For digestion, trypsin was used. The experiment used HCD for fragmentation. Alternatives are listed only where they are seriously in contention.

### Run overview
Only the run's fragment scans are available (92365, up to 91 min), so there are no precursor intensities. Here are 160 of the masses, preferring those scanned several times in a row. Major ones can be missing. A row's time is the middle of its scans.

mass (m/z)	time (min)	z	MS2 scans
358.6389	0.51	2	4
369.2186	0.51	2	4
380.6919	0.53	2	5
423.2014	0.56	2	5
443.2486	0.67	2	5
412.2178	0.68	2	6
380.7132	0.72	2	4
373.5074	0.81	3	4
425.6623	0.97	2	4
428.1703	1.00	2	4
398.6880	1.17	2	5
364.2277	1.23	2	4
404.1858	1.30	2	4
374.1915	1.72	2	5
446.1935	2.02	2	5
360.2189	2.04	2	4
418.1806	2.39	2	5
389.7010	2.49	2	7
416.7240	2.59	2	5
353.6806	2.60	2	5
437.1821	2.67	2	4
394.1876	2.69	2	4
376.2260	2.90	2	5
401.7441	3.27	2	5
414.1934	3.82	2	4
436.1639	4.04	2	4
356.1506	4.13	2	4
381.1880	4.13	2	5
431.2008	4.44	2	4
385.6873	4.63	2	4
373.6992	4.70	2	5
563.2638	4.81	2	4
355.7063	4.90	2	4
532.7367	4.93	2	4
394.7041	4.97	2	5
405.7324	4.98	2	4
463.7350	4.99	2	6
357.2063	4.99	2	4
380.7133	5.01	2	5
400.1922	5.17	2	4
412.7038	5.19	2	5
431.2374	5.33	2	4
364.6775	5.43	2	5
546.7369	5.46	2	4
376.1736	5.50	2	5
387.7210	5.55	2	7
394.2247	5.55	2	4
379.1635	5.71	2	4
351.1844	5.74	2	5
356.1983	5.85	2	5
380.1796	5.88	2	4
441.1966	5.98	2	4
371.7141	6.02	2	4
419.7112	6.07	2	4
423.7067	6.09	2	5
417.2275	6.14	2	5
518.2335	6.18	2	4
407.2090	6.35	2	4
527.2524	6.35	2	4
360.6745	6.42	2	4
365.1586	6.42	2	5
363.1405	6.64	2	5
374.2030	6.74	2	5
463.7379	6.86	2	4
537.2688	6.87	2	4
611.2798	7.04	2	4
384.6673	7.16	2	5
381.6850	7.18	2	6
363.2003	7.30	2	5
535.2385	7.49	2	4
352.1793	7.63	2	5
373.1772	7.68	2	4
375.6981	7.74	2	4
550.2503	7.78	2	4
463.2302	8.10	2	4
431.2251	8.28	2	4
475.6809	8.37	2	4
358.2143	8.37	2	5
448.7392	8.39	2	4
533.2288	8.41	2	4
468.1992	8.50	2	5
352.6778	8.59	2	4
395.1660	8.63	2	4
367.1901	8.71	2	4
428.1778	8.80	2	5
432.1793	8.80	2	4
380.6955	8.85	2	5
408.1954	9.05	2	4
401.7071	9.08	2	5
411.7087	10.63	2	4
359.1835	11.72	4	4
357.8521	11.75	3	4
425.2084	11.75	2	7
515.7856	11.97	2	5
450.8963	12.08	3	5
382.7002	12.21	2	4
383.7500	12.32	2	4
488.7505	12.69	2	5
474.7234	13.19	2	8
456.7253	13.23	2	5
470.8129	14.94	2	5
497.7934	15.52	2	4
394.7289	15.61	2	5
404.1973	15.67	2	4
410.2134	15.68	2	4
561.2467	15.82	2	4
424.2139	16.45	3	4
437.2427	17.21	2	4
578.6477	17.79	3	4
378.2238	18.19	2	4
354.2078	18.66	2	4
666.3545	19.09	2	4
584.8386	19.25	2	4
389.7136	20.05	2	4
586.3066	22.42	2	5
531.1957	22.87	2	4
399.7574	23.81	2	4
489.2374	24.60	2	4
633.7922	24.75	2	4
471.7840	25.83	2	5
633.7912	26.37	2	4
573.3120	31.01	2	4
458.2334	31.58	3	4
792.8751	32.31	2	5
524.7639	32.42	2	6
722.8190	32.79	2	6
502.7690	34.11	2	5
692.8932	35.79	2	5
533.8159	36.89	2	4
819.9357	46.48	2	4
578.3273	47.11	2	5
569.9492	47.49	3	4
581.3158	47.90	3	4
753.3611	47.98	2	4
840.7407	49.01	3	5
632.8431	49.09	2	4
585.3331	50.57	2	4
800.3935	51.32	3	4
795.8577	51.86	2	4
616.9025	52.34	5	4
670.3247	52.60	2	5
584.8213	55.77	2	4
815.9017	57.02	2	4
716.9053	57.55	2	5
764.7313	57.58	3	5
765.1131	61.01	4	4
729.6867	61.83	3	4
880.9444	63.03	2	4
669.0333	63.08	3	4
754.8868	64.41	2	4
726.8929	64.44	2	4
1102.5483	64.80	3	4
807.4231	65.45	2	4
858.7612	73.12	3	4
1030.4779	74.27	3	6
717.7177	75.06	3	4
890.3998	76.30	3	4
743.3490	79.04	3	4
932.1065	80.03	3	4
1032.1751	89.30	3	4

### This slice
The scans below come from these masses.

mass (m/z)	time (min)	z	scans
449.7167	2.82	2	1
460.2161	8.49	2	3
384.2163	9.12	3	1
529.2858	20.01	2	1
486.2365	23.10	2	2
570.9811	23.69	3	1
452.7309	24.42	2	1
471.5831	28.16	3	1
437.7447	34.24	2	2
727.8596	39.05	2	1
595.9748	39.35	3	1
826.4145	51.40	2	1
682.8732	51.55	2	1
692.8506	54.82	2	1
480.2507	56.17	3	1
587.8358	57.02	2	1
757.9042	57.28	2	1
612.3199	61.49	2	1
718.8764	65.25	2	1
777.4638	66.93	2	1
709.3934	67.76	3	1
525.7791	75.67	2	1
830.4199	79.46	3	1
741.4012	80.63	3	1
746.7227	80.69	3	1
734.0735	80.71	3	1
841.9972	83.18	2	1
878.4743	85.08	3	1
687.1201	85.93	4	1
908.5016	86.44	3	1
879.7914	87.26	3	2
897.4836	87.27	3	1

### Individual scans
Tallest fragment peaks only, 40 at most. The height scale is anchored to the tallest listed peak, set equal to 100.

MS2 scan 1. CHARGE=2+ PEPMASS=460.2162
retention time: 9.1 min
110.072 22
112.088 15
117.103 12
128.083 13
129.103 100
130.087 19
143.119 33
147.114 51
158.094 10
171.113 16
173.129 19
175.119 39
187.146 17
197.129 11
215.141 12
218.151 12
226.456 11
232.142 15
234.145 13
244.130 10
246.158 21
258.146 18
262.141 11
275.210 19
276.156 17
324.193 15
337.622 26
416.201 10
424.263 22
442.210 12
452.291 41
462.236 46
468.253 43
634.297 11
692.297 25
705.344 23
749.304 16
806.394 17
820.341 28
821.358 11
Matched peaks: -
Ranked matches: none found

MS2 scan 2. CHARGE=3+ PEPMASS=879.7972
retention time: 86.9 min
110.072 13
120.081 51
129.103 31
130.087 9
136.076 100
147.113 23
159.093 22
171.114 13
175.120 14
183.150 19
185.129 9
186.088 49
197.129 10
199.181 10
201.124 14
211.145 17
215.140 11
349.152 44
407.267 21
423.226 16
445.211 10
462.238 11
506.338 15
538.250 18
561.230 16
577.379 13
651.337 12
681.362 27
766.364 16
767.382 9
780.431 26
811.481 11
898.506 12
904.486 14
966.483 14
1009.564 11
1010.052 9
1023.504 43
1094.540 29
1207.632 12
Matched peaks: 147.113 [y1 +K] | 423.226 [y3 +FE] | 538.250 [y4 +D] | 651.337 [y5 +I] | 766.364 [y6 +D] | 966.483 [y8 +TV] | 1023.504 [y9 +G] | 1094.540 [y10 +A] | 1207.632 [y11 +L] | 186.088 [b2 +AN] | 349.152 [b3 +Y] | 462.238 [b4 +L] | 129.103 [y1-H2O] | 130.087 [y1-NH3] | 445.211 [b4-NH3] | 171.114 [internal VA] | 183.150 [internal PL-CO] | 185.129 [internal LA] | 201.124 [internal TV] | 211.145 [internal PL] | 407.267 [internal PPLV] | 506.338 [internal PPLVV] | 120.081 [F immonium] | 136.076 [Y immonium]
Ranked matches:
1. ANYLASPPLVVAYALAGTVDIDFEK - 98%

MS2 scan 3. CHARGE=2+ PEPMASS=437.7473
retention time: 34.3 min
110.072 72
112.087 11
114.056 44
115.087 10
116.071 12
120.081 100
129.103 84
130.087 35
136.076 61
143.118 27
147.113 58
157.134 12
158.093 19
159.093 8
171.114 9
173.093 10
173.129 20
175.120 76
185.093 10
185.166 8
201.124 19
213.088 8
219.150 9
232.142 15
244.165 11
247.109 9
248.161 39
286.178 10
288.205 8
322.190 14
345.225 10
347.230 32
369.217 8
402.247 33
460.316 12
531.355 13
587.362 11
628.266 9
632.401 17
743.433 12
Matched peaks: 147.113 [y1 +K] | 248.161 [y2 +T] | 347.230 [y3 +V] | 460.316 [y4 +I] | 531.355 [y5 +A] | 632.401 [y6 +T] | 114.056 [b1 +[+42.0106]-A] | 129.103 [y1-H2O] | 130.087 [y1-NH3] | 743.433 [y7-H2O] | 286.178 [internal TAI]
Ranked matches:
1. [+42.0106]-AETAIVTK - 99%

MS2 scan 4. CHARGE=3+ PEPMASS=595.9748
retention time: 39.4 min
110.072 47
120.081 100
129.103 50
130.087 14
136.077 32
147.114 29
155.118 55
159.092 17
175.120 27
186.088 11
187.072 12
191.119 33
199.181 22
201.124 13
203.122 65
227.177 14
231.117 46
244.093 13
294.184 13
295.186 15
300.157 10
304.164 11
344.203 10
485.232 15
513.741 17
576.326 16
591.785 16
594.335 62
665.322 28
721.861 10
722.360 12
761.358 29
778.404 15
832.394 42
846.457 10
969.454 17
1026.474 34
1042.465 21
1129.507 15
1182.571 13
Matched peaks: 175.120 [y1 +R] | 761.358 [y6] | 832.394 [y7 +A] | 969.454 [y8 +H] | 485.232 [y8^2] | 1026.474 [y9 +G] | 513.741 [y9^2] | 1182.571 [y11 +GV] | 591.785 [y11^2] | 665.322 [y12^2 +F] | 721.861 [y13^2 +L] | 778.404 [y14^2 +L] | 231.117 [b2 +VM] | 344.203 [b3 +L] | 203.122 [a2] | 199.181 [internal LL-CO] | 227.177 [internal LL] | 244.093 [internal EN] | 304.164 [internal FGV] | 110.072 [H immonium] | 120.081 [F immonium] | 722.360 [y13^2 13C]
Ranked matches:
1. VMLLFGVGHASENQQR - 99%

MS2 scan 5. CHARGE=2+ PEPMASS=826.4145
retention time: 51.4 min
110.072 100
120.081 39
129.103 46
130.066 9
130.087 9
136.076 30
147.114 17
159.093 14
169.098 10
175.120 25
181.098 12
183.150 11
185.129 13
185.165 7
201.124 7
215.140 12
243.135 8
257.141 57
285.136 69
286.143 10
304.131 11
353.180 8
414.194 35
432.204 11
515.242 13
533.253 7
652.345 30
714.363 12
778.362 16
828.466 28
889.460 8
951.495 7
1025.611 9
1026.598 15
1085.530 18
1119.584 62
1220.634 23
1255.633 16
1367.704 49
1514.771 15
Matched peaks: 175.120 [y1 +R] | 652.345 [y5] | 951.495 [y8 +AID] | 1119.584 [y10 +PA] | 1220.634 [y11 +T] | 1367.704 [y12 +F] | 1514.771 [y13 +F] | 285.136 [b2 +HF] | 432.204 [b3 +F] | 533.253 [b4 +T] | 414.194 [b3-H2O] | 515.242 [b4-H2O] | 257.141 [a2] | 169.098 [internal PA] | 185.129 [internal AI] | 110.072 [H immonium] | 120.081 [F immonium] | 136.076 [Y immonium]
Ranked matches:
1. HFFTPAAIDYLNSR - 99%

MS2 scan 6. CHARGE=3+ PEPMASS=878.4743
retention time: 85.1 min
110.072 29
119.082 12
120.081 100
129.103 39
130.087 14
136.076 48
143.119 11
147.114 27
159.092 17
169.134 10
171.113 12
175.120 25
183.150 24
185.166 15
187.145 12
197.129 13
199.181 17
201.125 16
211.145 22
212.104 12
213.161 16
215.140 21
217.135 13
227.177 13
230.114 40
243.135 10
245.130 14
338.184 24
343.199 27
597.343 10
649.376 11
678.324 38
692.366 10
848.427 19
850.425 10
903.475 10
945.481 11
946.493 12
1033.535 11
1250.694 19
Matched peaks: 147.114 [y1 +K] | 230.114 [b2 +TQ] | 343.199 [b3 +L] | 129.103 [y1-H2O] | 130.087 [y1-NH3] | 212.104 [b2-H2O] | 110.072 [H immonium] | 120.081 [F immonium] | 136.076 [Y immonium]
Ranked matches:
1. TQLLIPYAPHILQFLDSIYMEK - 60%

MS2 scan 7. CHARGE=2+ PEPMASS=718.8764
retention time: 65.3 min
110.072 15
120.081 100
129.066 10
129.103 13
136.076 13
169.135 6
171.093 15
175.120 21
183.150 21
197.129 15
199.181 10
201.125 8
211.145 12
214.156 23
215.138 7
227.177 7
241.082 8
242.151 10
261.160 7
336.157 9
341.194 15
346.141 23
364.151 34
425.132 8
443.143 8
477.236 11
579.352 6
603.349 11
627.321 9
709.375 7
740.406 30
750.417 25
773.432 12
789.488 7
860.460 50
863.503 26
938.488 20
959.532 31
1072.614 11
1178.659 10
Matched peaks: 175.120 [y1 +R] | 603.349 [y5] | 750.417 [y6 +F] | 863.503 [y7 +I] | 241.082 [b2-NH3] | 443.143 [b4-NH3] | 709.375 [p-H2O^2] | 120.081 [F immonium]
Ranked matches:
1. QEDSIIFSLVER with an M+1 precursor - 90%

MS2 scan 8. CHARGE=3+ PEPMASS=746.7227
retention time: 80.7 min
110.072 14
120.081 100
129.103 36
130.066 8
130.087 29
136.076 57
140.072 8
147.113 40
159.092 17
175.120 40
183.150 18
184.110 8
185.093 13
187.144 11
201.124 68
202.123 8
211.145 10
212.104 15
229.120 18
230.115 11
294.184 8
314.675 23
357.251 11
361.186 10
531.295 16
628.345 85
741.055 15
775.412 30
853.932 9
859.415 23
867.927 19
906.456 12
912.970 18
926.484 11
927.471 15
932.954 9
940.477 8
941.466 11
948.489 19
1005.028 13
Matched peaks: 147.113 [y1 +K] | 357.251 [y3 +PI] | 912.970 [y16^2] | 948.489 [y17^2 +A] | 1005.028 [y18^2 +I] | 230.115 [b2 +QT] | 926.484 [b9] | 129.103 [y1-H2O] | 130.087 [y1-NH3] | 212.104 [b2-H2O] | 741.055 [p-NH3^3] | 120.081 [F immonium]
Ranked matches:
1. QTIAGMNPLSIQLVTEFPIK with a calcium ion in place of two protons (+37.947 Da) (unlocalised) - 40%

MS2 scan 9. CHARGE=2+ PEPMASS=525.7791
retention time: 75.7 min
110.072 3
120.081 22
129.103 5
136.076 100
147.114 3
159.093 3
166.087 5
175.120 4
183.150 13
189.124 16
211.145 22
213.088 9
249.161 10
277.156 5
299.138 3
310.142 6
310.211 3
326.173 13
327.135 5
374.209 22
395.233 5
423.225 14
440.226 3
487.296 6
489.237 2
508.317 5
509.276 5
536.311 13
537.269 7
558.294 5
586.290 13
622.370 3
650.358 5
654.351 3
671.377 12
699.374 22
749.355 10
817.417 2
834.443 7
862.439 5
Matched peaks: 189.124 [y2 +IG] | 211.145 [b2 +LP] | 326.173 [b3 +D] | 423.225 [b4 +P] | 536.311 [b5 +L] | 699.374 [b6 +Y] | 862.439 [b7 +Y] | 183.150 [a2] | 395.233 [a4] | 508.317 [a5] | 671.377 [a6] | 834.443 [a7] | 213.088 [internal PD] | 249.161 [internal LY-CO] | 277.156 [internal LY] | 299.138 [internal YY-CO] | 310.142 [internal PDP] | 327.135 [internal YY] | 374.209 [internal PLY] | 489.237 [internal DPLY] | 586.290 [internal PDPLY] | 650.358 [internal PLYYI] | 749.355 [internal PDPLYY] | 136.076 [Y immonium]
Ranked matches:
1. LPDPLYYIG - 98%

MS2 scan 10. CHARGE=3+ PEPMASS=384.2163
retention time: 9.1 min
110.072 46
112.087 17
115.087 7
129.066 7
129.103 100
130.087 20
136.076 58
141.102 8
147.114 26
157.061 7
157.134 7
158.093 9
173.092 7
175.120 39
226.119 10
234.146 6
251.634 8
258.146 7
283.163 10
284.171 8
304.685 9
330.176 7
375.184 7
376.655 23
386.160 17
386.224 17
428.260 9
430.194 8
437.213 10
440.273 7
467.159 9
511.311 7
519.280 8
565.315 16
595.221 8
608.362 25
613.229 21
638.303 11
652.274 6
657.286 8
Matched peaks: 147.114 [y1 +K] | 440.273 [y3 +HR] | 511.311 [y4 +A] | 608.362 [y5 +P] | 304.685 [y5^2] | 519.280 [y9^2] | 129.103 [y1-H2O] | 130.087 [y1-NH3] | 157.134 [a2] | 430.194 [internal ADKD] | 110.072 [H immonium] | 112.087 [R-NH3 immonium]
Ranked matches:
1. LADKDPAHRK - 99%

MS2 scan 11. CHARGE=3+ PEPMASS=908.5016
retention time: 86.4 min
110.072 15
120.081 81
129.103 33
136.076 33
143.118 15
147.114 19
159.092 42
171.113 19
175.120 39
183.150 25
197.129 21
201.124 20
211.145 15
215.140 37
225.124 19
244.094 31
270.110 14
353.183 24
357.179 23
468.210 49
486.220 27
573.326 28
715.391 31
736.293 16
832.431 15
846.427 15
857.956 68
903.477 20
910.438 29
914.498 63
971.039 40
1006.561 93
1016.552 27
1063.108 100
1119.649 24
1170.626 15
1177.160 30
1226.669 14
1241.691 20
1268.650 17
Matched peaks: 175.120 [y1 +R] | 715.391 [y12^2] | 857.956 [y15^2 +GLD] | 914.498 [y16^2 +L] | 971.039 [y17^2 +I] | 1006.561 [y18^2 +A] | 1063.108 [y19^2 +I] | 1119.649 [y20^2 +I] | 1177.160 [y21^2 +D] | 486.220 [b4] | 1170.626 [y10-NH3] | 225.124 [b2-H2O] | 353.183 [b3-H2O] | 468.210 [b4-H2O] | 215.140 [a2] | 143.118 [internal LG-CO] | 171.113 [internal LG] | 201.124 [internal LS] | 244.094 [internal QD] | 357.179 [internal LQD]
Ranked matches:
1. ELQDIIAILGLDELSEEDRLLVAR - 90%

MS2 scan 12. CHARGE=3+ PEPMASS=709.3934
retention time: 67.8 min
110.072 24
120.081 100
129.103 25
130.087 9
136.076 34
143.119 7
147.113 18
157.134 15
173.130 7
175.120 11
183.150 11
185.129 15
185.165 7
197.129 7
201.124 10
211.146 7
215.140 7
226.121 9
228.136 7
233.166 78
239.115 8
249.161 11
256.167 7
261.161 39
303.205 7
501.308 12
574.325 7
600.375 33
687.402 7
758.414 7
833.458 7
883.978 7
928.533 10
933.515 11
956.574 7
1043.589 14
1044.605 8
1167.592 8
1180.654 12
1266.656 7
Matched peaks: 147.113 [y1 +K] | 303.205 [y3 +GV] | 600.375 [y6 +PSL] | 1043.589 [y10] | 1180.654 [y11 +H] | 833.458 [y16^2] | 883.978 [y17^2 +T] | 933.515 [y18^2 +V] | 261.161 [b2 +FI] | 129.103 [y1-H2O] | 130.087 [y1-NH3] | 233.166 [a2] | 173.130 [internal VT-CO] | 197.129 [internal VP] | 201.124 [internal VT] | 110.072 [H immonium] | 120.081 [F immonium]
Ranked matches:
1. FIVTSADVLHSWAVPSLGVK - 90%

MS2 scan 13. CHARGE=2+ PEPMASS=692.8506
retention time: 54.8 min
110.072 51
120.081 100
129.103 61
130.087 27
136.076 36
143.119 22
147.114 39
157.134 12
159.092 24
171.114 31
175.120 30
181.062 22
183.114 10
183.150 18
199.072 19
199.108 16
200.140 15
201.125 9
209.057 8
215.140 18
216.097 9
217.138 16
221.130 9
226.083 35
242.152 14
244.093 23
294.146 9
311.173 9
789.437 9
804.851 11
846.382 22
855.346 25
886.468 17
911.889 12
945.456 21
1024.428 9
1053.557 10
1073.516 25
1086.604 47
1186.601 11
Matched peaks: 175.120 [y1 +R] | 846.382 [y6] | 945.456 [y7 +V] | 1073.516 [y8 +Q] | 1186.601 [y9 +I] | 199.108 [b2 +TP] | 171.114 [a2] | 120.081 [F immonium] | 136.076 [Y immonium]
Ranked matches:
1. TPIQVYTEFMR - 99%

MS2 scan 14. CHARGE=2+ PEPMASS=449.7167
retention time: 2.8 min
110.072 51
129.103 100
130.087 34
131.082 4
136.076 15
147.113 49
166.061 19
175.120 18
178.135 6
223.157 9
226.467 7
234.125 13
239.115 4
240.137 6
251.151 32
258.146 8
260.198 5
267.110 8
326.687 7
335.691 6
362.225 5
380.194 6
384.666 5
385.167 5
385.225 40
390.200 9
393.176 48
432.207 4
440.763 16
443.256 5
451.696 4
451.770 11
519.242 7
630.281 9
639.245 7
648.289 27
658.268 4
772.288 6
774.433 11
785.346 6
Matched peaks: 147.113 [y1 +K] | 390.200 [y3 +NE] | 519.242 [y4 +E] | 648.289 [y5 +E] | 785.346 [y6 +H] | 393.176 [y6^2] | 251.151 [b2 +LH] | 380.194 [b3 +E] | 129.103 [y1-H2O] | 130.087 [y1-NH3] | 258.146 [y2-H2O] | 630.281 [y5-H2O] | 384.666 [y6-NH3^2] | 223.157 [a2] | 239.115 [internal HE-CO] | 267.110 [internal HE] | 110.072 [H immonium]
Ranked matches:
1. LHEENEK - 99%

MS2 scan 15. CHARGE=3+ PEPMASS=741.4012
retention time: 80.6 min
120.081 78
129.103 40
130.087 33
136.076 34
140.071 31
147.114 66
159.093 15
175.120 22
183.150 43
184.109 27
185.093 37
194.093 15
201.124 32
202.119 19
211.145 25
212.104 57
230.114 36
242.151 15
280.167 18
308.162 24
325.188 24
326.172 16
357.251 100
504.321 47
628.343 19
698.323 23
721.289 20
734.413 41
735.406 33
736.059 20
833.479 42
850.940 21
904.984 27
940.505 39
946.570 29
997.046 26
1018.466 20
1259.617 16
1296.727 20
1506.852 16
Matched peaks: -
Ranked matches: no reliable match

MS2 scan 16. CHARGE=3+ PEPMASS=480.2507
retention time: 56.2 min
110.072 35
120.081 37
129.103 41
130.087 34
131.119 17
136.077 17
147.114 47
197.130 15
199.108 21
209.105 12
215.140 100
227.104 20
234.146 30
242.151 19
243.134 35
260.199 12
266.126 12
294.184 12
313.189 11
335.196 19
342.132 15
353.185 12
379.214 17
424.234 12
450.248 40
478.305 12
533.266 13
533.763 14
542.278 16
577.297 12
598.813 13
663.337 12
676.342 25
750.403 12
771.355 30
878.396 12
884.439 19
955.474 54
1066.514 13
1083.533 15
Matched peaks: 147.114 [y1 +K] | 234.146 [y2 +S] | 335.196 [y3 +T] | 771.355 [y7] | 884.439 [y8 +I] | 955.474 [y9 +A] | 1083.533 [y10 +Q] | 542.278 [y10^2] | 598.813 [y11^2 +I] | 663.337 [y12^2 +E] | 243.134 [b2 +LE] | 129.103 [y1-H2O] | 130.087 [y1-NH3] | 1066.514 [y10-NH3] | 533.266 [y10-H2O^2] | 533.763 [y10-NH3^2] | 215.140 [a2] | 242.151 [internal IQ] | 313.189 [internal IQA]
Ranked matches:
1. LEIQAIADDITSK with a sodium ion in place of a proton (+21.982 Da) (unlocalised) - 90%

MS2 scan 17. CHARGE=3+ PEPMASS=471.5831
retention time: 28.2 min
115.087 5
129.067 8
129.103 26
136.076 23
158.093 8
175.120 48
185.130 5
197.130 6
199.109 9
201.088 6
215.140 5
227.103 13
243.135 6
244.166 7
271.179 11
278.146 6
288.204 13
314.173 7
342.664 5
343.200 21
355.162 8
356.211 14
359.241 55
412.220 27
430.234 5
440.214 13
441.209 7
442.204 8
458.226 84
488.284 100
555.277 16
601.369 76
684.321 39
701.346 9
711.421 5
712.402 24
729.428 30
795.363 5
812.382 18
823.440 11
Matched peaks: 175.120 [y1 +R] | 288.204 [y2 +I] | 359.241 [y3 +A] | 488.284 [y4 +E] | 601.369 [y5 +L] | 729.428 [y6 +Q] | 343.200 [b3 +KVD] | 458.226 [b4 +D] | 555.277 [b5 +P] | 278.146 [b5^2] | 684.321 [b6 +E] | 342.664 [b6^2] | 812.382 [b7 +Q] | 158.093 [y1-NH3] | 271.179 [y2-NH3] | 711.421 [y6-H2O] | 712.402 [y6-NH3] | 356.211 [y6-H2O^2] | 440.214 [b4-H2O] | 430.234 [a4] | 185.130 [internal AI] | 199.109 [internal PE-CO] | 201.088 [internal EA] | 215.140 [internal LE-CO] | 227.103 [internal PE] | 243.135 [internal LE] | 314.173 [internal LEA] | 355.162 [internal PEQ]
Ranked matches:
1. KVDDPEQLEAIR - 99%

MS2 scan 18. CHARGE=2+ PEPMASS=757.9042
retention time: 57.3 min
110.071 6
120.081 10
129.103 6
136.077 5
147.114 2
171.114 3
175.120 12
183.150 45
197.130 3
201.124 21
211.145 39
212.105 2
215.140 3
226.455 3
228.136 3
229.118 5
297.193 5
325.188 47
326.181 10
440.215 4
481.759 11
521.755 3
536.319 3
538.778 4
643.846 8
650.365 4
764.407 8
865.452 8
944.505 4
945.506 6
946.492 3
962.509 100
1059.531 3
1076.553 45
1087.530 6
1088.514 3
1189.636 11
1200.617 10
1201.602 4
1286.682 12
Matched peaks: 175.120 [y1 +R] | 536.319 [y4 +TFI] | 650.365 [y5 +N] | 764.407 [y6 +N] | 962.509 [y8 +PT] | 481.759 [y8^2] | 1076.553 [y9 +N] | 538.778 [y9^2] | 1189.636 [y10 +L] | 1286.682 [y11 +P] | 643.846 [y11^2] | 229.118 [b2 +DI] | 865.452 [b8] | 944.505 [y8-H2O] | 1059.531 [y9-NH3] | 201.124 [a2] | 183.150 [internal IP-CO] | 211.145 [internal IP] | 212.105 [internal NP] | 228.136 [internal LN] | 325.188 [internal PLN] | 120.081 [F immonium]
Ranked matches:
1. DIPLNPTNNTFIR - 99%

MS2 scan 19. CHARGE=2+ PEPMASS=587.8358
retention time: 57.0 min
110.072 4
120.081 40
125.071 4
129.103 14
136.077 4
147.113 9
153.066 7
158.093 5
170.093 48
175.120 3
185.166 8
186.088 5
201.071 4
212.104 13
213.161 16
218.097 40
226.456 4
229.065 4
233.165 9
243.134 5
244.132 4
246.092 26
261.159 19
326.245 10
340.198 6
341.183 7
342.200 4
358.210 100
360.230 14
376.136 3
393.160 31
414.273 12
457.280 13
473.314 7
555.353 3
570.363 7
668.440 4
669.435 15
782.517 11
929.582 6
Matched peaks: 147.113 [y1 +K] | 261.159 [y2 +N] | 358.210 [y3 +P] | 457.280 [y4 +V] | 570.363 [y5 +L] | 669.435 [y6 +V] | 782.517 [y7 +I] | 929.582 [y8 +F] | 246.092 [b2 +NM] | 393.160 [b3 +F] | 129.103 [y1-H2O] | 244.132 [y2-NH3] | 340.198 [y3-H2O] | 341.183 [y3-NH3] | 229.065 [b2-NH3] | 376.136 [b3-NH3] | 218.097 [a2] | 185.166 [internal IV-CO] | 212.104 [internal PN] | 213.161 [internal IV] | 326.245 [internal IVL] | 360.230 [internal FIV] | 473.314 [internal FIVL] | 120.081 [F immonium]
Ranked matches:
1. NMFIVLVPNK - 99%

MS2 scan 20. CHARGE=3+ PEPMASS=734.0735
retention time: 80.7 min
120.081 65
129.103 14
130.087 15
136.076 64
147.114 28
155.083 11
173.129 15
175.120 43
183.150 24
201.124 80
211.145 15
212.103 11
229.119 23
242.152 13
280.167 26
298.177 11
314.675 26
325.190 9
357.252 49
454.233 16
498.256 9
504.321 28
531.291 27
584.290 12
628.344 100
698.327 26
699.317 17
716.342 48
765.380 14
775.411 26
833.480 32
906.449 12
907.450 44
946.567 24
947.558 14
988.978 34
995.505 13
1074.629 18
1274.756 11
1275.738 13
Matched peaks: 147.114 [y1 +K] | 357.252 [y3 +PI] | 504.321 [y4 +F] | 833.480 [y7 +VTE] | 946.567 [y8 +L] | 1074.629 [y9 +Q] | 716.342 [b7] | 129.103 [y1-H2O] | 130.087 [y1-NH3] | 212.103 [b2-H2O] | 325.190 [b3-H2O] | 454.233 [b5-NH3] | 584.290 [b6-H2O] | 698.327 [b7-H2O] | 699.317 [b7-NH3] | 995.505 [b10-H2O] | 242.152 [internal IAG] | 280.167 [internal PLS-H2O] | 298.177 [internal PLS] | 120.081 [F immonium]
Ranked matches:
1. QTIAGMNPLSIQLVTEFPIK - 90%

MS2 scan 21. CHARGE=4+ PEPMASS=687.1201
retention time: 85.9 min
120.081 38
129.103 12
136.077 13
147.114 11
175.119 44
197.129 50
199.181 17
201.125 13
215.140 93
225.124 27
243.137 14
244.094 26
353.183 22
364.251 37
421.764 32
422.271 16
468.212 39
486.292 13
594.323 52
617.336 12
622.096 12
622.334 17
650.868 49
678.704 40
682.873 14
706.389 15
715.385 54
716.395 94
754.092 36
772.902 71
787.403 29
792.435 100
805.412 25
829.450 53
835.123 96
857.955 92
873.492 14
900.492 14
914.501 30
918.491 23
Matched peaks: -
Ranked matches: no peptide assigned

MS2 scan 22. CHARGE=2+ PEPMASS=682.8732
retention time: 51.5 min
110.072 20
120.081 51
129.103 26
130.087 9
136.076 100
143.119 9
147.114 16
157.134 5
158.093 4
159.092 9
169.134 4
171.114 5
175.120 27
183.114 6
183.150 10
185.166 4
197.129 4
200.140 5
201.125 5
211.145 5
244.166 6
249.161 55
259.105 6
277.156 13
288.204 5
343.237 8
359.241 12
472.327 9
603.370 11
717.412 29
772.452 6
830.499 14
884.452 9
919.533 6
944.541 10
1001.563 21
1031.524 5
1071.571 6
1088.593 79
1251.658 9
Matched peaks: 175.120 [y1 +R] | 288.204 [y2 +L] | 359.241 [y3 +A] | 472.327 [y4 +I] | 603.370 [y5 +M] | 717.412 [y6 +N] | 830.499 [y7 +L] | 944.541 [y8 +N] | 1001.563 [y9 +G] | 1088.593 [y10 +S] | 1251.658 [y11 +Y] | 277.156 [b2 +LY] | 158.093 [y1-NH3] | 1071.571 [y10-NH3] | 249.161 [a2] | 259.105 [internal SGN] | 136.076 [Y immonium]
Ranked matches:
1. LYSGNLNMIALR - 99%
Probably co-isolated: KPSAVTANDFVFSGLATPVK, charge 3, m/z 683.71; its peaks: 147.114 [y1] | 343.237 [y3] | 884.452 [b9] | 919.533 [y9] | 1031.524 [b10]

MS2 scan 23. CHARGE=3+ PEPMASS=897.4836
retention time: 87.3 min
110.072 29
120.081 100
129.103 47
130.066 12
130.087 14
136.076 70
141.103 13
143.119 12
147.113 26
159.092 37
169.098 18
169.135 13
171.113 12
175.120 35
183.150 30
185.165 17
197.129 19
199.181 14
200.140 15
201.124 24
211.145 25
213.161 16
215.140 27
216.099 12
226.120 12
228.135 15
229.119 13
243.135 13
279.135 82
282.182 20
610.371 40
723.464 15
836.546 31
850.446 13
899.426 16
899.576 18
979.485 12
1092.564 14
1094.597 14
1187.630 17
Matched peaks: 175.120 [y1 +R] | 610.371 [y6] | 723.464 [y7 +I] | 836.546 [y8 +I] | 1094.597 [y21^2] | 226.120 [internal PAG] | 282.182 [internal IPA] | 120.081 [F immonium]
Ranked matches:
1. GFLGQSELEAALTGMDLVIIPAGIPR and a sodium ion in place of a proton (+21.982 Da), position not fixed by the fragments - 40%

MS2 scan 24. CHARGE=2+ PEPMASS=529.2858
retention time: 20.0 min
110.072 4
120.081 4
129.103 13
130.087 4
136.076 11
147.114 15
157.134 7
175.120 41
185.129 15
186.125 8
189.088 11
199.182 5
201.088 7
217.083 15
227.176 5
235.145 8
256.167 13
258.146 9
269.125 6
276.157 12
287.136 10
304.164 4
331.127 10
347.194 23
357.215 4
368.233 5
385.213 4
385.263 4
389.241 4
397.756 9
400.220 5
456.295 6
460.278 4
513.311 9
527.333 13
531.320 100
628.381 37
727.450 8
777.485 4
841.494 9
Matched peaks: 175.120 [y1 +R] | 456.295 [y4 +API] | 527.333 [y5 +A] | 628.381 [y6 +T] | 727.450 [y7 +V] | 841.494 [y8 +N] | 217.083 [b2 +SE] | 331.127 [b3 +N] | 368.233 [y3-NH3] | 189.088 [a2]
Ranked matches:
1. SENVTAAPIR - 99%

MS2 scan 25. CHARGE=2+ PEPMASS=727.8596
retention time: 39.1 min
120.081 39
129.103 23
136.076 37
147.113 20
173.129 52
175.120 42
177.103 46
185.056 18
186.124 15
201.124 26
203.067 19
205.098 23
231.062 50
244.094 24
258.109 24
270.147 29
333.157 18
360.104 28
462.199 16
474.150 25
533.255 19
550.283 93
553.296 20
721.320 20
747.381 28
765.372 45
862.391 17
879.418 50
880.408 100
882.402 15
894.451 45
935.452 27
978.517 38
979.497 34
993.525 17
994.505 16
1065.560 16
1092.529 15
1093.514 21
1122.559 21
Matched peaks: 147.113 [y1 +K] | 553.296 [y5] | 747.381 [y7 +GH] | 894.451 [y8 +F] | 993.525 [y9 +V] | 1122.559 [y10 +E] | 205.098 [b2 +GF] | 333.157 [b3 +Q] | 462.199 [b4 +E] | 129.103 [y1-H2O] | 177.103 [a2] | 120.081 [F immonium]
Ranked matches:
1. GFQEVFGHGFTTK - 99%
Probably co-isolated: DDENVNSQPFMR, charge 2, m/z 726.31; its peaks: 175.120 [y1] | 231.062 [b2] | 360.104 [b3] | 474.150 [b4] | 550.283 [y4] | 765.372 [y6] | 879.418 [y7] | 1092.529 [y9]

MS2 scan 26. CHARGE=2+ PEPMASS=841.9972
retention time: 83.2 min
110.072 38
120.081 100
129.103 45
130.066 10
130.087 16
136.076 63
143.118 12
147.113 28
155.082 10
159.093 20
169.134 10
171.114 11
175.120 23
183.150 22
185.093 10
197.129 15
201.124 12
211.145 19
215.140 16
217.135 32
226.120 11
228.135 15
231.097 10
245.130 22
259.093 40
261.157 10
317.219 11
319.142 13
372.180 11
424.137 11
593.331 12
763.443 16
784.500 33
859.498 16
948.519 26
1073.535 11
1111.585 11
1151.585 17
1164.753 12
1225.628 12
Matched peaks: 147.113 [y1 +K] | 261.157 [y2 +N] | 784.500 [y7] | 1164.753 [y11] | 259.093 [b2 +EE] | 372.180 [b3 +I] | 129.103 [y1-H2O] | 130.087 [y1-NH3] | 231.097 [a2] | 120.081 [F immonium]
Ranked matches:
1. EEIFGPLLPILTVNK - 80%
2. EEIFGPLLPIITVNK - 10%

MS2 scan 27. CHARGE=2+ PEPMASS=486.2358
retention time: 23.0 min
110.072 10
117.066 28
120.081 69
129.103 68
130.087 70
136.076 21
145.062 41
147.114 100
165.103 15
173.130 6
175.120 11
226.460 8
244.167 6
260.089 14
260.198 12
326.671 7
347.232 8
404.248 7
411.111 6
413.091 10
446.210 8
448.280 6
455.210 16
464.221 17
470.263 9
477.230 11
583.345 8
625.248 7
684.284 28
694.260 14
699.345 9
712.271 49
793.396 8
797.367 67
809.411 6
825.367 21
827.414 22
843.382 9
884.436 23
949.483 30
Matched peaks: -
Ranked matches: unidentified

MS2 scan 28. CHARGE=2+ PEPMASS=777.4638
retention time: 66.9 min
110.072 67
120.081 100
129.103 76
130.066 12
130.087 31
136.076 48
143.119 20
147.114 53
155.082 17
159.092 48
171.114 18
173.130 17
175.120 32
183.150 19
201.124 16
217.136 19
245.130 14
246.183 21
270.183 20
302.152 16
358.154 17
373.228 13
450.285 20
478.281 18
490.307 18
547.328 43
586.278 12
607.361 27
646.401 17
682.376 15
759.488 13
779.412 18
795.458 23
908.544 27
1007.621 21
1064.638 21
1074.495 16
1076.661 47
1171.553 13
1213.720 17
Matched peaks: 147.114 [y1 +K] | 246.183 [y2 +V] | 490.307 [y4 +PF] | 547.328 [y5 +G] | 646.401 [y6 +V] | 759.488 [y7 +L] | 1076.661 [y10 +GFL] | 1213.720 [y11 +H] | 607.361 [y11^2] | 270.183 [b3 +VGL] | 478.281 [b5 +AH] | 682.376 [b7 +GF] | 795.458 [b8 +L] | 908.544 [b9 +L] | 1007.621 [b10 +V] | 1064.638 [b11 +G] | 130.087 [y1-NH3] | 129.103 [a2] | 450.285 [a5] | 143.119 [internal GL-CO] | 155.082 [internal GP] | 171.114 [internal GL] | 217.136 [internal PF-CO] | 245.130 [internal PF] | 302.152 [internal GPF] | 110.072 [H immonium] | 120.081 [F immonium]
Ranked matches:
1. VGLAHGFLLVGPFVK - 50%
2. VGLAHGFLIVGPFVK - 50%

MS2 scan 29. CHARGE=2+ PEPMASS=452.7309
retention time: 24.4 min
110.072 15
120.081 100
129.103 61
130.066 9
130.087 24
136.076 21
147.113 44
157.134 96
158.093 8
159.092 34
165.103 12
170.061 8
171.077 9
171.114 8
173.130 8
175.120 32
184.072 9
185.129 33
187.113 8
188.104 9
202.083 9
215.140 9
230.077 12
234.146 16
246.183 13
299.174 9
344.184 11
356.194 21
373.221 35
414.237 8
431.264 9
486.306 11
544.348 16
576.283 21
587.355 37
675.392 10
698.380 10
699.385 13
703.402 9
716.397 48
Matched peaks: 147.113 [y1 +K] | 246.183 [y2 +V] | 431.264 [y4 +NA] | 544.348 [y5 +L] | 675.392 [y6 +M] | 230.077 [b2 +ND] | 129.103 [y1-H2O] | 130.087 [y1-NH3] | 414.237 [y4-NH3] | 202.083 [a2]
Ranked matches:
1. NDMLNAVK - 99%

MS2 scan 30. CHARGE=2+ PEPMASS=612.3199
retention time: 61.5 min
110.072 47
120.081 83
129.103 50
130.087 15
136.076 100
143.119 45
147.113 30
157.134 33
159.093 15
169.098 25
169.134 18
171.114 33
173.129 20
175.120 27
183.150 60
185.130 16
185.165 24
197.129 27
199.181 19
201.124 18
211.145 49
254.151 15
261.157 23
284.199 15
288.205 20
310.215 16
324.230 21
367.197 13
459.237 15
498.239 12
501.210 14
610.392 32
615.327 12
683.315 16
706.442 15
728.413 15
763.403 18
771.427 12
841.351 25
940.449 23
Matched peaks: 147.113 [y1 +K] | 367.197 [y3 +GY] | 498.239 [y4 +M] | 940.449 [y8] | 171.114 [b2 +GL] | 284.199 [b3 +L] | 129.103 [y1-H2O] | 130.087 [y1-NH3] | 143.119 [a2] | 136.076 [Y immonium]
Ranked matches:
1. GLLVDDIMGYK - 99%

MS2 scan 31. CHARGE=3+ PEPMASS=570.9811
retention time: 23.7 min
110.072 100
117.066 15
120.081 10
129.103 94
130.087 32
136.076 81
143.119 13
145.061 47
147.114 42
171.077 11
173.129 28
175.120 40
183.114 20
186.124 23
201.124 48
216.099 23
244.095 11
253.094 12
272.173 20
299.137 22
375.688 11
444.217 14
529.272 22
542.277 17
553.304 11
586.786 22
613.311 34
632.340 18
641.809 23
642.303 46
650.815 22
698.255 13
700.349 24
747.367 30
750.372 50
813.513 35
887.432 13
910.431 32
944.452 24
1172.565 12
Matched peaks: 147.114 [y1 +K] | 129.103 [y1-H2O] | 130.087 [y1-NH3] | 201.124 [y2-NH3] | 110.072 [H immonium]
Ranked matches:
1. KHDVHLVEHVLDAAK - 60%

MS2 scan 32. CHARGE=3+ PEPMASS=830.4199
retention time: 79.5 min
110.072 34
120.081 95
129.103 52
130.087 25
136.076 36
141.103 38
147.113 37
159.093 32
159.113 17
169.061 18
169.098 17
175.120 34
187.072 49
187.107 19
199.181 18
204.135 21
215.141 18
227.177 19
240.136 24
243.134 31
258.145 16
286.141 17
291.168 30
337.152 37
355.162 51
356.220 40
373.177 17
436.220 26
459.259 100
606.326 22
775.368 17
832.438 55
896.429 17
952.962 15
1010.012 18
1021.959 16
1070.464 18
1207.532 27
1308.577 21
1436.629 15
Matched peaks: 147.113 [y1 +K] | 204.135 [y2 +G] | 291.168 [y3 +S] | 459.259 [y5 +PA] | 606.326 [y6 +F] | 1070.464 [y10] | 1207.532 [y11 +H] | 1308.577 [y12 +T] | 1436.629 [y13 +Q] | 775.368 [y14^2 +I] | 896.429 [y16^2 +EI] | 952.962 [y17^2 +L] | 187.072 [b2 +EG] | 286.141 [b3 +V] | 373.177 [b4 +S] | 129.103 [y1-H2O] | 130.087 [y1-NH3] | 187.107 [y2-NH3] | 169.061 [b2-H2O] | 355.162 [b4-H2O] | 258.145 [a3] | 141.103 [internal PA-CO] | 169.098 [internal PA] | 199.181 [internal LL-CO] | 215.141 [internal LE-CO] | 227.177 [internal LL] | 243.134 [internal LE] | 356.220 [internal LLE] | 110.072 [H immonium] | 120.081 [F immonium]
Ranked matches:
1. EGVSVLLEIIQTHDSMMFPASGK - 99%

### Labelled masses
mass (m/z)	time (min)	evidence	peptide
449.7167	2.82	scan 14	LHEENEK
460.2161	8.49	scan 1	unknown
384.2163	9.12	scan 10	LADKDPAHRK
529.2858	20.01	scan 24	SENVTAAPIR
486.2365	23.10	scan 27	unknown
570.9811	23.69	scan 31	KHDVHLVEHVLDAAK (uncertain)
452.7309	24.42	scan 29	NDMLNAVK
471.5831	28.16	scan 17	KVDDPEQLEAIR
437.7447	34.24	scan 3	[+42.0106]-AETAIVTK
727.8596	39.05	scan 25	GFQEVFGHGFTTK
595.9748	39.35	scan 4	VMLLFGVGHASENQQR
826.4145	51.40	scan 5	HFFTPAAIDYLNSR
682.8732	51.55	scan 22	LYSGNLNMIALR
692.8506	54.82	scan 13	TPIQVYTEFMR
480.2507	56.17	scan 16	LEIQAIADDITSK plus a sodium ion in place of a proton (+21.982 Da), site not determined
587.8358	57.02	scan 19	NMFIVLVPNK
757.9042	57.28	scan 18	DIPLNPTNNTFIR
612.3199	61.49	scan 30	GLLVDDIMGYK
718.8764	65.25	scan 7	QEDSIIFSLVER with an M+1 precursor
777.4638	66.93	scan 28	VGLAHGFLLVGPFVK (I or L uncertain)
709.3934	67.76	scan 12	FIVTSADVLHSWAVPSLGVK
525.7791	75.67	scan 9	LPDPLYYIG
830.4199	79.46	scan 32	EGVSVLLEIIQTHDSMMFPASGK
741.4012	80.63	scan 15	unknown
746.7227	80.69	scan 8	QTIAGMNPLSIQLVTEFPIK with a calcium ion in place of two protons (+37.947 Da); the site is not settled (only a guess)
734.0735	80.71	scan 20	QTIAGMNPLSIQLVTEFPIK
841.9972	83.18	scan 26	EEIFGPLLPILTVNK (I or L uncertain)
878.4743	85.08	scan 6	TQLLIPYAPHILQFLDSIYMEK (uncertain)
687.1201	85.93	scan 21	unknown
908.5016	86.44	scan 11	ELQDIIAILGLDELSEEDRLLVAR
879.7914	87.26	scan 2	ANYLASPPLVVAYALAGTVDIDFEK
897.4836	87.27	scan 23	GFLGQSELEAALTGMDLVIIPAGIPR plus a sodium ion in place of a proton (+21.982 Da), site not determined (only a guess)